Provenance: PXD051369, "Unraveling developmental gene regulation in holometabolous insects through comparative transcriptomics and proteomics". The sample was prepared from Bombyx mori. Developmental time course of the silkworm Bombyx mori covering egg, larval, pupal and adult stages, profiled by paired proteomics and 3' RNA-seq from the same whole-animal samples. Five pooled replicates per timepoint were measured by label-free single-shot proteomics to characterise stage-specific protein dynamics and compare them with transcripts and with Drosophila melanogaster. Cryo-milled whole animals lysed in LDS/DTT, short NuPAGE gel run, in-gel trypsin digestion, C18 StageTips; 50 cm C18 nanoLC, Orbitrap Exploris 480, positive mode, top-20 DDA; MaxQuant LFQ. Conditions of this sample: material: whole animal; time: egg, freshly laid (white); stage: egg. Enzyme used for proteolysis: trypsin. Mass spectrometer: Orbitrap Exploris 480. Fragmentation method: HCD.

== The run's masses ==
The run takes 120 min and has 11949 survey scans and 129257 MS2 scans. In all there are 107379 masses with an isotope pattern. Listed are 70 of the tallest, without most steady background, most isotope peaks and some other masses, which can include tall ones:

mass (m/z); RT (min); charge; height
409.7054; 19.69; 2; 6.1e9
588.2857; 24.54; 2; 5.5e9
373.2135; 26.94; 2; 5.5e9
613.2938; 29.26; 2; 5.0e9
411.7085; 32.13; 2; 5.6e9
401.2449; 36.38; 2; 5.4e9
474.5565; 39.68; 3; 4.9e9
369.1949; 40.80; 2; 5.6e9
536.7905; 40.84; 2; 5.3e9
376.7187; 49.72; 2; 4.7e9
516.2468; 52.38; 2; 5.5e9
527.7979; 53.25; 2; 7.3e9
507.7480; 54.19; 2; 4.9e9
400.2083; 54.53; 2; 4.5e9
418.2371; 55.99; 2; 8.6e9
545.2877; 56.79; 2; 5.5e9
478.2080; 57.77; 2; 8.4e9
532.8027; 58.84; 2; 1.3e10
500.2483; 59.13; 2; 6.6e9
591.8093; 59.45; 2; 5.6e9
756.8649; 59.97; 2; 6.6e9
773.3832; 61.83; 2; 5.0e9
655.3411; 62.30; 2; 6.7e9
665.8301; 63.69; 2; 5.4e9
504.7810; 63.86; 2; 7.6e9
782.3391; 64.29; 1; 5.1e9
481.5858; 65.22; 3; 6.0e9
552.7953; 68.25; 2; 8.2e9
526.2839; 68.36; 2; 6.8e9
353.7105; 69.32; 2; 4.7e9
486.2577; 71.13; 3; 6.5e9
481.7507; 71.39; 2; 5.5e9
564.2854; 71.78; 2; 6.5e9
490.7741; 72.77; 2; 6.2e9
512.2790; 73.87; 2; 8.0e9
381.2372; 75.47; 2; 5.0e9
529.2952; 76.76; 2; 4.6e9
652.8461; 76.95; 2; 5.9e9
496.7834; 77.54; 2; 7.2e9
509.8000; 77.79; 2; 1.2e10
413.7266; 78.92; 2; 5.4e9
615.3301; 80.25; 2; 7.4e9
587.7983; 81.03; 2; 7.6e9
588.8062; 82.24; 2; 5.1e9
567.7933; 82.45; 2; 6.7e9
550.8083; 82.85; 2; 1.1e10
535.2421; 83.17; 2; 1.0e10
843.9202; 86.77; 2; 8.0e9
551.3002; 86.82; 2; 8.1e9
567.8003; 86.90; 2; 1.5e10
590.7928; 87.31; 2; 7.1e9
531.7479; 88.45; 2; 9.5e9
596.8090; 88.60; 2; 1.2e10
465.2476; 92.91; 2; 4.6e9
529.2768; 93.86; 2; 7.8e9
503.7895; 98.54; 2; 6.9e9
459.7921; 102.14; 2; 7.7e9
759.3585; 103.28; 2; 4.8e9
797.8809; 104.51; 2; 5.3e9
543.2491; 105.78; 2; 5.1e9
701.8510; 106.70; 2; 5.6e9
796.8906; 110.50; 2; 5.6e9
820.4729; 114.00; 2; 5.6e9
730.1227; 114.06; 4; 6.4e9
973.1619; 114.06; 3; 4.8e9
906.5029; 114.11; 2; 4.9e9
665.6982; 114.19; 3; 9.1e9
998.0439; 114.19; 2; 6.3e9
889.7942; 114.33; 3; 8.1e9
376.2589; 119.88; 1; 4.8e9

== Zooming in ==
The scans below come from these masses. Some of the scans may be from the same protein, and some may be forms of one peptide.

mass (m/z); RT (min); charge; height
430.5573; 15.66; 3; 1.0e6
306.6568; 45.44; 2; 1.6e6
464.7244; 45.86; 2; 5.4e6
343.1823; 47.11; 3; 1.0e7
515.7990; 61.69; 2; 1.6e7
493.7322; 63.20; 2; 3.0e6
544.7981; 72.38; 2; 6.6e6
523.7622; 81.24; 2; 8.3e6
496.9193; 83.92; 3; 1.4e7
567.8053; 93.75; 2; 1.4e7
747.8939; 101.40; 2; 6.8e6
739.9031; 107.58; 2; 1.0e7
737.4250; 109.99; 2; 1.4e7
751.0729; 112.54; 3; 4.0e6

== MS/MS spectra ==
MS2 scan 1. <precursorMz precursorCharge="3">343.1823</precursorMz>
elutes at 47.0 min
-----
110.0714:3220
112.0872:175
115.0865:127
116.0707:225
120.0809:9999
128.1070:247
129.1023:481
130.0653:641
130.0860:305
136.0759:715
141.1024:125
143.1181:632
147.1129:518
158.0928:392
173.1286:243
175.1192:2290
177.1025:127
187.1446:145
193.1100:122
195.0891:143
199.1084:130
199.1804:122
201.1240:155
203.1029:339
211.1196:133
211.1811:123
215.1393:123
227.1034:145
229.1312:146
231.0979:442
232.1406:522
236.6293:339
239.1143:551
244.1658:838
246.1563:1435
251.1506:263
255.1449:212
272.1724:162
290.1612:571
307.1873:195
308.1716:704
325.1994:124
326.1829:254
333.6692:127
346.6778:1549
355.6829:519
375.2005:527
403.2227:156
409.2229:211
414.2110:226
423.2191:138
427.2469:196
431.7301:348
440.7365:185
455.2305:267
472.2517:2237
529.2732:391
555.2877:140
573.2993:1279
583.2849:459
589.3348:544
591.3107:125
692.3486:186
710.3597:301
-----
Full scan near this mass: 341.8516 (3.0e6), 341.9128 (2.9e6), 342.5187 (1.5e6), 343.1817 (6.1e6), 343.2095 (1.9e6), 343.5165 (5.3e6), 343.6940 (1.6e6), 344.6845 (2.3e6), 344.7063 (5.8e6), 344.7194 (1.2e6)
Leading candidate: FGLHTPEAR (high)
Source protein: coproporphyrinogen oxidase (692932, A0A8R2R9N0)
Fragment ions: {"175.12": "y_1 +R", "246.16": "y_2 +A", "375.20": "y_3 +E", "472.25": "y_4 +P", "236.63": "y_4++", "573.30": "y_5 +T", "710.36": "y_6 +H", "355.68": "y_6++", "440.74": "y_8++ +GL", "158.09": "y_1-NH3", "229.13": "y_2-NH3", "455.23": "y_4-NH3", "555.29": "y_5-H2O", "692.35": "y_6-H2O", "346.68": "y_6-H2O++", "403.22": "y_7-H2O++", "431.73": "y_8-H2O++", "177.10": "a_2", "199.11": "internal-TP", "211.12": "internal-HT-CO", "227.10": "internal-PE", "239.11": "internal-HT", "251.15": "internal-LH", "308.17": "internal-GLH", "409.22": "internal-GLHT", "110.07": "imm(H)", "112.09": "imm(R-NH3)", "120.08": "imm(F)"}

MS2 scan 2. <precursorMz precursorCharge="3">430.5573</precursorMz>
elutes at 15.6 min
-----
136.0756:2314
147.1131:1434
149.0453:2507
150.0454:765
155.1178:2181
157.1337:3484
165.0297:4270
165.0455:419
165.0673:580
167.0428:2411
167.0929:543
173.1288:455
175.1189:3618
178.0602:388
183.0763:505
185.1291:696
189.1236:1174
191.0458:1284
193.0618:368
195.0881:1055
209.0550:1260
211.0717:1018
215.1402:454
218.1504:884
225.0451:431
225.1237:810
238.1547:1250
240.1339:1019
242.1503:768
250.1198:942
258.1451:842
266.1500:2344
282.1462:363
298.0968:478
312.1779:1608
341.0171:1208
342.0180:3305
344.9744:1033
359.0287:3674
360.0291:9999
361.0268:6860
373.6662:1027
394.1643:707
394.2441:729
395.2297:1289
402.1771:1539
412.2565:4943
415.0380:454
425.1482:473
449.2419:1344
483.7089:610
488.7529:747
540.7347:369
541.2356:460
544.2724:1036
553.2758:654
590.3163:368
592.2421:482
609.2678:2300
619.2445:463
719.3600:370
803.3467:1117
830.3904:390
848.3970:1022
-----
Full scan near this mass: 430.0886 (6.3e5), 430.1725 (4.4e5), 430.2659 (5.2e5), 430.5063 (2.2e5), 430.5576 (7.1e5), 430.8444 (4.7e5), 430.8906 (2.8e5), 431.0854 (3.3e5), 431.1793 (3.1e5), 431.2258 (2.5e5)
Leading candidate: ALEKEEDKEAK (fairly high)
Source protein: a variant or close relative of coproporphyrinogen oxidase (692932, A0A8R2R9N0)
Fragment ions: {"147.11": "y_1 +K", "218.15": "y_2 +A", "590.32": "y_5 +DKE", "719.36": "y_6 +E", "848.40": "y_7 +E", "488.75": "y_8++ +K", "553.28": "y_9++ +E", "185.13": "b_2 +AL", "830.39": "y_7-H2O", "544.27": "y_9-H2O++", "157.13": "a_2"}

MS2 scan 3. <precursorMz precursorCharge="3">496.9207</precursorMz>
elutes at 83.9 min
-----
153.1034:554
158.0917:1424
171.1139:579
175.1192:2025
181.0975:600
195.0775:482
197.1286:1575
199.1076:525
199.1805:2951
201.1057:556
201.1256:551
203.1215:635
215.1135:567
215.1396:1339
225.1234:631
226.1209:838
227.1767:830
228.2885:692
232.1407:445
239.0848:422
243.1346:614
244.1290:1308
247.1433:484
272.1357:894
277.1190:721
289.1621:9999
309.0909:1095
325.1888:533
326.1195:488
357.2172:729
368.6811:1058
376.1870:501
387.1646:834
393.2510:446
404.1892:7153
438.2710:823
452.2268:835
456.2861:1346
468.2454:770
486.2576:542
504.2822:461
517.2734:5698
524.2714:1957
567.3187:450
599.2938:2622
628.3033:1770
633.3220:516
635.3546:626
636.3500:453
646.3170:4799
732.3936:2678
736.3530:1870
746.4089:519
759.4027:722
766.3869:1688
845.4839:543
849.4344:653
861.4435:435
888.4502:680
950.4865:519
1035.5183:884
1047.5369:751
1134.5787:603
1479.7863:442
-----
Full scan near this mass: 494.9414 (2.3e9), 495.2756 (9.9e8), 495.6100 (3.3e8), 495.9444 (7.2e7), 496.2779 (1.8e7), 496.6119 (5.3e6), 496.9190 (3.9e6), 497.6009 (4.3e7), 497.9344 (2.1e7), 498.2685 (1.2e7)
Leading candidate: NPMVPTIHFNYR (fairly high) or NPMVPTIHFYNR (very low)
Source protein: coproporphyrinogen oxidase (692932, A0A8R2R9N0)
Fragment ions, taking the likeliest candidate: {"175.12": "y_1 +R", "452.23": "y_3 +NY", "599.29": "y_4 +F", "736.35": "y_5 +H", "368.68": "y_5++", "849.43": "y_6 +I", "950.49": "y_7 +T", "1047.54": "y_8 +P", "524.27": "y_8++", "158.09": "y_1-NH3", "195.08": "b_2-NH3", "326.12": "b_3-NH3"}

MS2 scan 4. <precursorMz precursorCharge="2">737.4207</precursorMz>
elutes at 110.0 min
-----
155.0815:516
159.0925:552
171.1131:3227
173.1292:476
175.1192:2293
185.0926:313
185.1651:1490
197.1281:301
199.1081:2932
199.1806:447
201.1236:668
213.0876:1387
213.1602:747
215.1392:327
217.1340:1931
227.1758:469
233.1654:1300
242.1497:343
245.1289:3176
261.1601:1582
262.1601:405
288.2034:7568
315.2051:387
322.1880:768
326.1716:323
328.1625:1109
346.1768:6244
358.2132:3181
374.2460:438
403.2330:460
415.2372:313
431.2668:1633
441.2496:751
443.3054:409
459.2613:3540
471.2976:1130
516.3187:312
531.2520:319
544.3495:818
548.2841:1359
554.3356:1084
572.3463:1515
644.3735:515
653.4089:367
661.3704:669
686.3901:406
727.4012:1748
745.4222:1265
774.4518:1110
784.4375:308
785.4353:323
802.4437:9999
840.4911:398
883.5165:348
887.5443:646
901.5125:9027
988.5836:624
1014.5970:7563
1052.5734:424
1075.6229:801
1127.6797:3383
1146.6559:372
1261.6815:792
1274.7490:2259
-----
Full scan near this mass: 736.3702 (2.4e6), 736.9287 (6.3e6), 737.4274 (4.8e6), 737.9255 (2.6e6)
Leading candidate: VLDASTILIPEFR (fairly high)
Source protein: Protein Skeletor (A0A8R2RB11)
Fragment ions: {"175.12": "y_1 +R", "322.19": "y_2 +F", "548.28": "y_4 +PE", "661.37": "y_5 +I", "774.45": "y_6 +L", "887.54": "y_7 +I", "988.58": "y_8 +T", "1075.62": "y_9 +S", "1146.66": "y_10 +A", "1261.68": "y_11 +D", "213.16": "b_2 +VL", "531.25": "y_4-NH3", "185.17": "a_2"}
Probable co-eluting peptide: TPFLLVGTQIDLR, 2+, precursor 736.93. Ions: b_2 199.11, y_2 288.20, b_3 346.18, y_3 403.23, b_4 459.26, y_4 516.32, b_5 572.35, y_5 644.37, y_6 745.42, y_7 802.44, y_8 901.51, y_9 1014.60, y_10 1127.68, y_11 1274.75

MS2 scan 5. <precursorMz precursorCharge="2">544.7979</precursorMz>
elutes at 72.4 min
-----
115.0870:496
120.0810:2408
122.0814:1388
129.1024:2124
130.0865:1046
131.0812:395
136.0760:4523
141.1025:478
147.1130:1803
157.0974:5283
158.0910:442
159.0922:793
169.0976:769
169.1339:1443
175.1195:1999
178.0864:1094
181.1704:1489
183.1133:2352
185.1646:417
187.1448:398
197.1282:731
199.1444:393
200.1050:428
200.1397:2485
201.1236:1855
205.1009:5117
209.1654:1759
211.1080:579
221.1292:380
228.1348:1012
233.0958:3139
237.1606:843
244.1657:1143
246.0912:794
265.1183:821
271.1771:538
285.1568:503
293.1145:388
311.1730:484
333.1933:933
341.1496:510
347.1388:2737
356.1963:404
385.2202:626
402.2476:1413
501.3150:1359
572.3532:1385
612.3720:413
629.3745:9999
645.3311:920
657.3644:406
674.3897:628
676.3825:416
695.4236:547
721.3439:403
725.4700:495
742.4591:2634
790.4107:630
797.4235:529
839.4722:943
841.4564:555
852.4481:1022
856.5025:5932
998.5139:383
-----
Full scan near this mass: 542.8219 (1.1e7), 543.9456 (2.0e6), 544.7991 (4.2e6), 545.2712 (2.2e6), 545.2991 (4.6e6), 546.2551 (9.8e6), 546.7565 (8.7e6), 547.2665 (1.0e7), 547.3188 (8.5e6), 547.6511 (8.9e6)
Leading candidate: TMNIGAVGGLR (high)
Source protein: N(4)-(beta-N-acetylglucosaminyl)-L-asparaginase (751092, Q0PVE2)
Fragment ions: {"175.12": "y_1 +R", "402.25": "y_4 +GGL", "501.32": "y_5 +V", "572.35": "y_6 +A", "629.37": "y_7 +G", "742.46": "y_8 +I", "856.50": "y_9 +N", "233.10": "b_2 +TM", "347.14": "b_3 +N", "158.09": "y_1-NH3", "271.18": "y_2-NH3", "385.22": "y_4-NH3", "839.47": "y_9-NH3", "205.10": "a_2", "129.10": "internal-VG-CO", "157.10": "internal-VG", "200.14": "internal-NI-CO", "228.13": "internal-NI", "246.09": "internal-MN", "285.16": "internal-NIG", "356.20": "internal-NIGA"}

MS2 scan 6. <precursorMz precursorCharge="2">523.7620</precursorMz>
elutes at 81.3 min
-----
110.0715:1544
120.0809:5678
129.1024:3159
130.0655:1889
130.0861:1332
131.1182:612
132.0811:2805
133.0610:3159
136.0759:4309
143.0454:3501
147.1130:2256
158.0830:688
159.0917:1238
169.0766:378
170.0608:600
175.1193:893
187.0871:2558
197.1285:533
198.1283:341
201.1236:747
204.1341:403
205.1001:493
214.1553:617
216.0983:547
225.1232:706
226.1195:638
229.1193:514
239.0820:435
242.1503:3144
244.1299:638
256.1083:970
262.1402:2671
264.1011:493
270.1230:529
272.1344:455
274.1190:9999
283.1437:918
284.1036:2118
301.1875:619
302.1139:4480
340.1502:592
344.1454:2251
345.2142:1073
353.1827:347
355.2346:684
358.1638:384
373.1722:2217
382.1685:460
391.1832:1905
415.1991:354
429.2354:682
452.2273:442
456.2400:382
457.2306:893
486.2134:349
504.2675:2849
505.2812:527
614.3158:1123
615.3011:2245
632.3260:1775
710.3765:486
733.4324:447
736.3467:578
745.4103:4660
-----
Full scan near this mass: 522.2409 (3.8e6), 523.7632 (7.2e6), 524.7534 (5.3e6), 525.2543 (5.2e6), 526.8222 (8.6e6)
Leading candidate: DWLQIEDK (high)
Source protein: coproporphyrinogen oxidase (692932, A0A8R2R9N0)
Fragment ions: {"147.11": "y_1 +K", "262.14": "y_2 +D", "391.18": "y_3 +E", "504.27": "y_4 +I", "632.33": "y_5 +Q", "745.41": "y_6 +L", "302.11": "b_2 +DW", "415.20": "b_3 +L", "129.10": "y_1-H2O", "130.09": "y_1-NH3", "244.13": "y_2-H2O", "373.17": "y_3-H2O", "614.32": "y_5-H2O", "615.30": "y_5-NH3", "284.10": "b_2-H2O", "274.12": "a_2", "214.16": "internal-LQ-CO", "242.15": "internal-LQ", "340.15": "internal-IED-H2O", "355.23": "internal-LQI", "358.16": "internal-IED", "159.09": "imm(W)"}

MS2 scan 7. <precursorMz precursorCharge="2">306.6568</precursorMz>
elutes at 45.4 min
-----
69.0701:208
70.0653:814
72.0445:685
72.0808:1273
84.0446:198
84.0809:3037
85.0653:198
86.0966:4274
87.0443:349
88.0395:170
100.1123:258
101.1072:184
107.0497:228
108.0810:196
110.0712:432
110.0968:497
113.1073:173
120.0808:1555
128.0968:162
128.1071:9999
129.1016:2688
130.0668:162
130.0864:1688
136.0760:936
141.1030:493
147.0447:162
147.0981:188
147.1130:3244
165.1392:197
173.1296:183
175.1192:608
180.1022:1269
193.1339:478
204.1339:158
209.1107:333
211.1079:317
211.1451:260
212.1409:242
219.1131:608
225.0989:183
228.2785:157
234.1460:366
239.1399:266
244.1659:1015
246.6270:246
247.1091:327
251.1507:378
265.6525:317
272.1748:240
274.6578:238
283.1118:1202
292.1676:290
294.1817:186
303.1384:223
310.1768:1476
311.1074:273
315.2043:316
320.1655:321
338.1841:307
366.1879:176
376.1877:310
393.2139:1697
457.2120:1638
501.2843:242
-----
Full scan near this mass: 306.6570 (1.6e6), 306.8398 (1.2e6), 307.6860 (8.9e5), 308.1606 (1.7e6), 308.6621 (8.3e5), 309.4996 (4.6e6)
Leading candidate: no peptide assigned

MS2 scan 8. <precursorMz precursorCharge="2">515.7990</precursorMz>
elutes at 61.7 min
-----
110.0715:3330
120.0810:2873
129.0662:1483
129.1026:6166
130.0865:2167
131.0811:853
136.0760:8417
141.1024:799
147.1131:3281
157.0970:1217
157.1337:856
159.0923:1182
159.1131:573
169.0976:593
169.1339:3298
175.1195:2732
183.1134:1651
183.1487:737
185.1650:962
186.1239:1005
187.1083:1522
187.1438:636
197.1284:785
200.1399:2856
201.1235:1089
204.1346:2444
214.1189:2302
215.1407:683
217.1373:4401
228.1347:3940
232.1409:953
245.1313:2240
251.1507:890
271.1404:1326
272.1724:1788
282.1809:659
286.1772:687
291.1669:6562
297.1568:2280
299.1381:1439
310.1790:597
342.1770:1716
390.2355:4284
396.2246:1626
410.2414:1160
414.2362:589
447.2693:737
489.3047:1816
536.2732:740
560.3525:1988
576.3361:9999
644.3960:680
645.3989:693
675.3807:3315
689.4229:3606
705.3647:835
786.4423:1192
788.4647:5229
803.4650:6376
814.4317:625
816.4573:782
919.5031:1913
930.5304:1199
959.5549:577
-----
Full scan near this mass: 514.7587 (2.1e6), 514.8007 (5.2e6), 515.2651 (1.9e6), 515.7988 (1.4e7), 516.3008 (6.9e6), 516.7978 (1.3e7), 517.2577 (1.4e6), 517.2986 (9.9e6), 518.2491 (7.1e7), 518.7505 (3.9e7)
Leading candidate: AGVNISVVSGK (high)
Source protein: coproporphyrinogen oxidase (692932, A0A8R2R9N0)
Fragment ions: {"147.11": "y_1 +K", "204.13": "y_2 +G", "291.17": "y_3 +S", "390.24": "y_4 +V", "489.30": "y_5 +V", "576.34": "y_6 +S", "689.42": "y_7 +I", "803.47": "y_8 +N", "959.55": "y_10 +GV", "129.07": "b_2 +AG", "228.13": "b_3 +V", "342.18": "b_4 +N", "129.10": "y_1-H2O", "130.09": "y_1-NH3", "186.12": "y_2-H2O", "187.11": "y_2-NH3", "786.44": "y_8-NH3", "200.14": "a_3", "271.14": "internal-GVN", "286.18": "internal-SVV", "414.24": "internal-VNIS"}
Probable co-eluting peptide: IMIDLSGKR, 2+, precursor 516.80. Ions: y_1 175.12, b_2 245.13, y_4 447.27, y_5 560.35, y_6 675.38, y_7 788.46, y_8 919.50

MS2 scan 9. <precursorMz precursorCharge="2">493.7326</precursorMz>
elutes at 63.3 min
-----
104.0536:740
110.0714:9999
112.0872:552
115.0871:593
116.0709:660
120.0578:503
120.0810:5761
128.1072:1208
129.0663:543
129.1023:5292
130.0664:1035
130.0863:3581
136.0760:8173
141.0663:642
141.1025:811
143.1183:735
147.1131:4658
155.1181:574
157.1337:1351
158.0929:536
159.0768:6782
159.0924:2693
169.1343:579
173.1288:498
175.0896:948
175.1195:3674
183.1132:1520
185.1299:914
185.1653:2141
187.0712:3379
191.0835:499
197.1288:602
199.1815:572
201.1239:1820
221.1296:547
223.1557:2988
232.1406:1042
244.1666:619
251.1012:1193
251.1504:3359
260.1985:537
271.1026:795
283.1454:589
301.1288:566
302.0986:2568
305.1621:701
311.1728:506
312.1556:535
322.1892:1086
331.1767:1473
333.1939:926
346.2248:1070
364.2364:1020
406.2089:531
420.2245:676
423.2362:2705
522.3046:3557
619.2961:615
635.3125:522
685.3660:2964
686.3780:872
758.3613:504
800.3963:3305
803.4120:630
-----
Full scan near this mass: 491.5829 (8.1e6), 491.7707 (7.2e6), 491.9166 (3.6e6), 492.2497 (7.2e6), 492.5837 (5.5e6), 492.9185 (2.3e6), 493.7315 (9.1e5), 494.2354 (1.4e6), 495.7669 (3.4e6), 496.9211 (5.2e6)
Leading candidate: DADYVTFR (fairly high)
Source protein: Protein Skeletor (A0A8R2RB11)
Fragment ions: {"175.12": "y_1 +R", "322.19": "y_2 +F", "423.24": "y_3 +T", "522.30": "y_4 +V", "685.37": "y_5 +Y", "800.40": "y_6 +D", "187.07": "b_2 +DA", "302.10": "b_3 +D", "158.09": "y_1-NH3", "305.16": "y_2-NH3", "406.21": "y_3-NH3", "159.08": "a_2", "173.13": "internal-VT-CO", "183.11": "internal-VT-H2O", "201.12": "internal-VT", "112.09": "imm(R-NH3)", "120.08": "imm(F)", "136.08": "imm(Y)"}

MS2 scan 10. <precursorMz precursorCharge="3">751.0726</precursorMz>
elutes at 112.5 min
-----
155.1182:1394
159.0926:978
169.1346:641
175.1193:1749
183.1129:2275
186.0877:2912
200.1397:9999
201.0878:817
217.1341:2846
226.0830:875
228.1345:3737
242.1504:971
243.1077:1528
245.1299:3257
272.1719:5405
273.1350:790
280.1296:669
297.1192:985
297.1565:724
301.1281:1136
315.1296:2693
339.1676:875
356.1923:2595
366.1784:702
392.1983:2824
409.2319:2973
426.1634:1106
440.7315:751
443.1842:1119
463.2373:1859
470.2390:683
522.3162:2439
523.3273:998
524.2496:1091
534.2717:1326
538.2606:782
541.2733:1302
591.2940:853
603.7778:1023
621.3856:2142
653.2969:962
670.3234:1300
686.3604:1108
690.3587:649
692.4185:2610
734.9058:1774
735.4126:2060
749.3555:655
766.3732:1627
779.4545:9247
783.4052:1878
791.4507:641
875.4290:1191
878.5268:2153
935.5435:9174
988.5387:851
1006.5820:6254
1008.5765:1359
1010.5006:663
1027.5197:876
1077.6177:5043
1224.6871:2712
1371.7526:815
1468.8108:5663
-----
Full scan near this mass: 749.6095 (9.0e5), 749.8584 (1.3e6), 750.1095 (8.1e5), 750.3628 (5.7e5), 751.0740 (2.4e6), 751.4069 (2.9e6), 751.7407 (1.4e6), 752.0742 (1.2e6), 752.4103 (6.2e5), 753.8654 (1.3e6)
Leading candidate: NLQNAELPFFAAGVSAVIHPR (high)
Source protein: coproporphyrinogen oxidase (692932, A0A8R2R9N0)
Fragment ions: {"175.12": "y_1 +R", "272.17": "y_2 +P", "409.23": "y_3 +H", "522.32": "y_4 +I", "621.39": "y_5 +V", "692.42": "y_6 +A", "779.45": "y_7 +S", "878.53": "y_8 +V", "935.54": "y_9 +G", "1006.58": "y_10 +A", "1077.62": "y_11 +A", "1224.69": "y_12 +F", "1371.75": "y_13 +F", "1468.81": "y_14 +P", "734.91": "y_14++", "791.45": "y_15++ +L", "228.13": "b_2 +NL", "356.19": "b_3 +Q", "470.24": "b_4 +N", "541.27": "b_5 +A", "670.32": "b_6 +E", "783.41": "b_7 +L", "1027.52": "b_9 +PF", "339.17": "b_3-NH3", "524.25": "b_5-NH3", "653.30": "b_6-NH3", "766.37": "b_7-NH3", "1010.50": "b_9-NH3", "200.14": "a_2", "186.09": "internal-NA", "201.09": "internal-AE", "217.13": "internal-PF-CO", "242.15": "internal-LQ", "243.11": "internal-QN", "245.13": "internal-PF", "297.12": "internal-NAE-H2O", "315.13": "internal-NAE", "392.20": "internal-PFF", "463.24": "internal-PFFA", "534.27": "internal-PFFAA", "591.29": "internal-PFFAAG", "735.41": "y_14++ M+1"}

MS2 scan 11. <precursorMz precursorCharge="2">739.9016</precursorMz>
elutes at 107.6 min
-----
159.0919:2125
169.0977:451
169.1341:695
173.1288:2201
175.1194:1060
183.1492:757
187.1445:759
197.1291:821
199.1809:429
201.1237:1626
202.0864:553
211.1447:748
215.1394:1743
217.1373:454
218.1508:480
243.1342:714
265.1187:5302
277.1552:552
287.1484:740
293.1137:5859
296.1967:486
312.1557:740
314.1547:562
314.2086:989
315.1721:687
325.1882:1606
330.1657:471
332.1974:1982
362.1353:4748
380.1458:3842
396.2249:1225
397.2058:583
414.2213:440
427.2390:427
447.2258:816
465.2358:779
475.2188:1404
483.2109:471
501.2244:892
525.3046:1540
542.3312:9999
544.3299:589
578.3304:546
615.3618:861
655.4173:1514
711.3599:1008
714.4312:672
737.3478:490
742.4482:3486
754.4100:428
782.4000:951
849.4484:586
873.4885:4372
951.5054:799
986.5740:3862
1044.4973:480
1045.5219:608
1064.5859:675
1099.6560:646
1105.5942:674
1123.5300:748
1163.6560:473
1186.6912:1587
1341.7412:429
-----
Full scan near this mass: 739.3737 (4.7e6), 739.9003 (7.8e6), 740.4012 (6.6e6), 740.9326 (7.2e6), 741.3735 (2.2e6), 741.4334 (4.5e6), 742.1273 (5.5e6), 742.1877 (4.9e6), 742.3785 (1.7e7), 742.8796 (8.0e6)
Leading candidate: YESILMSLPLNAK (high)
Source protein: coproporphyrinogen oxidase (692932, A0A8R2R9N0)
Fragment ions: {"218.15": "y_2 +AK", "332.20": "y_3 +N", "542.33": "y_5 +PL", "655.42": "y_6 +L", "742.45": "y_7 +S", "873.49": "y_8 +M", "986.57": "y_9 +L", "1099.66": "y_10 +I", "1186.69": "y_11 +S", "293.11": "b_2 +YE", "380.15": "b_3 +S", "201.12": "y_2-NH3", "525.30": "y_5-NH3", "362.14": "b_3-H2O", "475.22": "b_4-H2O", "265.12": "a_2", "183.15": "internal-LP-CO", "211.14": "internal-LP", "296.20": "internal-SIL-H2O", "312.16": "internal-ESI-H2O", "314.21": "internal-SIL", "325.19": "internal-PLN", "330.17": "internal-ESI", "396.22": "internal-PLNA"}

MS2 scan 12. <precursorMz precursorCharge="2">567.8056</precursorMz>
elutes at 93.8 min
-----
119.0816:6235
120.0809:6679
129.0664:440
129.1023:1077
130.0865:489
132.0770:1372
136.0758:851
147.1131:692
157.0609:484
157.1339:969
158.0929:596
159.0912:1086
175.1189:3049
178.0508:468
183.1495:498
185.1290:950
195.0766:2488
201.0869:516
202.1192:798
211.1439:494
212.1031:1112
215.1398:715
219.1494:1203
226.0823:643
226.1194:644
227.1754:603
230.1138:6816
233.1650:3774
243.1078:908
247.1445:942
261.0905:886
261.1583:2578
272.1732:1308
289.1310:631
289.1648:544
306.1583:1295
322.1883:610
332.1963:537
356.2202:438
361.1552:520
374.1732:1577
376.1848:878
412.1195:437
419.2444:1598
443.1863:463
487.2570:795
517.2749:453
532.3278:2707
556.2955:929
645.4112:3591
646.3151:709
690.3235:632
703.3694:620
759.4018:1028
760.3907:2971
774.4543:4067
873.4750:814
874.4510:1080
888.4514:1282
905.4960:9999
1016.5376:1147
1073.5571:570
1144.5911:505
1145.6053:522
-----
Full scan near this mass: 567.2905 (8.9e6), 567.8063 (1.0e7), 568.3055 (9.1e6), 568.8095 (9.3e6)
Leading candidate: TQMELLIMR (high)
Source protein: coproporphyrinogen oxidase (692932, A0A8R2R9N0)
Fragment ions: {"175.12": "y_1 +R", "306.16": "y_2 +M", "419.24": "y_3 +I", "532.33": "y_4 +L", "645.41": "y_5 +L", "774.45": "y_6 +E", "905.50": "y_7 +M", "517.27": "y_8++ +Q", "230.11": "b_2 +TQ", "361.16": "b_3 +M", "158.09": "y_1-NH3", "289.13": "y_2-NH3", "212.10": "b_2-H2O", "202.12": "a_2", "227.18": "internal-LL", "261.09": "internal-ME", "356.22": "internal-ELL", "374.17": "internal-MEL", "487.26": "internal-MELL"}
Probable co-eluting peptide: NQEAIAAEIGFFHPR, 3+, precursor 567.29. Ions: b_2 243.11, y_2 272.17, b_4 443.19, y_4 556.30, y_5 703.37, y_6 760.39, y_7 873.48, y_9 1073.56, y_10 1144.59

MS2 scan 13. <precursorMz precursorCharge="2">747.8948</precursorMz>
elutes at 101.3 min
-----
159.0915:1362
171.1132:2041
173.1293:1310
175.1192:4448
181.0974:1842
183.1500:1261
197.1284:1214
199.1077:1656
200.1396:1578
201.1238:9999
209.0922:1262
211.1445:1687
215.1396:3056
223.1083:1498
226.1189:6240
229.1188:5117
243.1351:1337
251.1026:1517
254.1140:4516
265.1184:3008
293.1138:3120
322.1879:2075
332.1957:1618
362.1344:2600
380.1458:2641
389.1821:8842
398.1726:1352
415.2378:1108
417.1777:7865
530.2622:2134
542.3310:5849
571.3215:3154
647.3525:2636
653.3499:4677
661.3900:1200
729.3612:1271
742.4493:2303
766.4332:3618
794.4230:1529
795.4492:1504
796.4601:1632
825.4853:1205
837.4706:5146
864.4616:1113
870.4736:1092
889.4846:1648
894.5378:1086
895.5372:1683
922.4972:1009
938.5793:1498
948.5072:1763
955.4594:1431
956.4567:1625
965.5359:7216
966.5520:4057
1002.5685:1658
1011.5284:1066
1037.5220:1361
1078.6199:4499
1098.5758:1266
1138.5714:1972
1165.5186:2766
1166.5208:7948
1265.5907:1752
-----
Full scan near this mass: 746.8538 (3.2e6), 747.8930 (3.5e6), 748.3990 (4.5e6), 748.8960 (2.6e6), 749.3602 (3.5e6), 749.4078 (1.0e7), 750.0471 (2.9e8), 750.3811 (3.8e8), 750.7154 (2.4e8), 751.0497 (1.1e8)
Relative to scan 11, this peptide measures about 15.99 Da heavier. Shared peaks include scan 11's b_2, b_3, y_3, y_5 and y_7. Shifted by that mass: scan 11's y_8 to 889.48, y_9 to 1002.57.
Leading candidate: YESILM(+15.99)SLPLNAK (high)
Source protein: coproporphyrinogen oxidase (692932, A0A8R2R9N0)
Fragment ions: {"332.20": "y_3 +NAK", "542.33": "y_5 +PL", "742.45": "y_7 +SL", "889.48": "y_8 +M(+15.99)", "1002.57": "y_9 +L", "293.11": "b_2 +YE", "380.15": "b_3 +S", "200.14": "y_2-H2O", "201.12": "y_2-NH3", "825.49": "y_8-CH4SO", "362.13": "b_3-H2O", "265.12": "a_2"}

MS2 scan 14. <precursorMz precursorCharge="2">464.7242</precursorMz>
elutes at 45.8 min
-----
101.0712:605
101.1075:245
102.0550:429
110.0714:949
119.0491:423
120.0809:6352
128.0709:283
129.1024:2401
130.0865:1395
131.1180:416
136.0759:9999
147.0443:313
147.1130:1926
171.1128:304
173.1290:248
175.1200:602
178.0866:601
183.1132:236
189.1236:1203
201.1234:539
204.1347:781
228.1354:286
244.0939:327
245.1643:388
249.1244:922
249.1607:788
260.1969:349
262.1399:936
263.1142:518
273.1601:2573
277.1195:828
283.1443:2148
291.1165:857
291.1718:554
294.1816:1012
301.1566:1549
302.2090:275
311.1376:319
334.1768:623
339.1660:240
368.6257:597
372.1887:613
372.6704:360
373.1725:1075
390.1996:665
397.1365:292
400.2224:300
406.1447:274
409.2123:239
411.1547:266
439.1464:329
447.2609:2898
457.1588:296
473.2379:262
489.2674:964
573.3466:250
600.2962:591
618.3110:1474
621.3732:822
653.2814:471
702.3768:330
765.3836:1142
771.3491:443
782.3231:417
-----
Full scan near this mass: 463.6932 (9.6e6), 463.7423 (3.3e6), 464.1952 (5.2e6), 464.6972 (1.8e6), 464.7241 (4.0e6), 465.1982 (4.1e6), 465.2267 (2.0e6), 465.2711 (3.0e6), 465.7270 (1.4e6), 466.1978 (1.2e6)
Leading candidate: YFEVQDK (high)
Source protein: coproporphyrinogen oxidase (692932, A0A8R2R9N0)
Fragment ions: {"147.11": "y_1 +K", "262.14": "y_2 +D", "390.20": "y_3 +Q", "489.27": "y_4 +V", "618.31": "y_5 +E", "765.38": "y_6 +F", "311.14": "b_2 +YF", "129.10": "y_1-H2O", "130.09": "y_1-NH3", "372.19": "y_3-H2O", "373.17": "y_3-NH3", "600.30": "y_5-H2O", "283.14": "a_2", "228.14": "internal-VQ", "244.09": "internal-QD", "249.12": "internal-FE-CO", "277.12": "internal-FE", "101.07": "imm(Q)", "101.11": "imm(K)", "102.06": "imm(E)", "120.08": "imm(F)", "136.08": "imm(Y)"}

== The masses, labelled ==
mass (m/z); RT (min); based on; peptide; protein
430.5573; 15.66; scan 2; ALEKEEDKEAK; a variant or close relative of coproporphyrinogen oxidase (A0A8R2R9N0)
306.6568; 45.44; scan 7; not assigned; -
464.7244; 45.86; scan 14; YFEVQDK; coproporphyrinogen oxidase (A0A8R2R9N0)
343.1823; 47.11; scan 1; FGLHTPEAR; coproporphyrinogen oxidase (A0A8R2R9N0)
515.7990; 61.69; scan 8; AGVNISVVSGK; coproporphyrinogen oxidase (A0A8R2R9N0)
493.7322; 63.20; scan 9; DADYVTFR; Protein Skeletor (A0A8R2RB11)
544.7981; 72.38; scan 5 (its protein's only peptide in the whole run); TMNIGAVGGLR; N(4)-(beta-N-acetylglucosaminyl)-L-asparaginase (Q0PVE2) (rests on one peptide)
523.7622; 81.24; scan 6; DWLQIEDK; coproporphyrinogen oxidase (A0A8R2R9N0)
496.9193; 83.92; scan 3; NPMVPTIHFNYR; coproporphyrinogen oxidase (A0A8R2R9N0)
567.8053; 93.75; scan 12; TQMELLIMR; coproporphyrinogen oxidase (A0A8R2R9N0)
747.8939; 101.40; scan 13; YESILM(+15.99)SLPLNAK; coproporphyrinogen oxidase (A0A8R2R9N0)
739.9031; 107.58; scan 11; YESILMSLPLNAK; coproporphyrinogen oxidase (A0A8R2R9N0)
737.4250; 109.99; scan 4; VLDASTILIPEFR; Protein Skeletor (A0A8R2RB11)
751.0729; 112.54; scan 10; NLQNAELPFFAAGVSAVIHPR; coproporphyrinogen oxidase (A0A8R2R9N0)

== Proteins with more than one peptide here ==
- Scans 1, 2, 3, 6, 8, 10, 11, 12, 13 and 14: 9 peptides of coproporphyrinogen oxidase (692932, A0A8R2R9N0) or of its close relatives.
- Scans 4 and 9: 2 peptides of Protein Skeletor (A0A8R2RB11). These scans cover residues 160-172 and 589-596 of its 683 residues.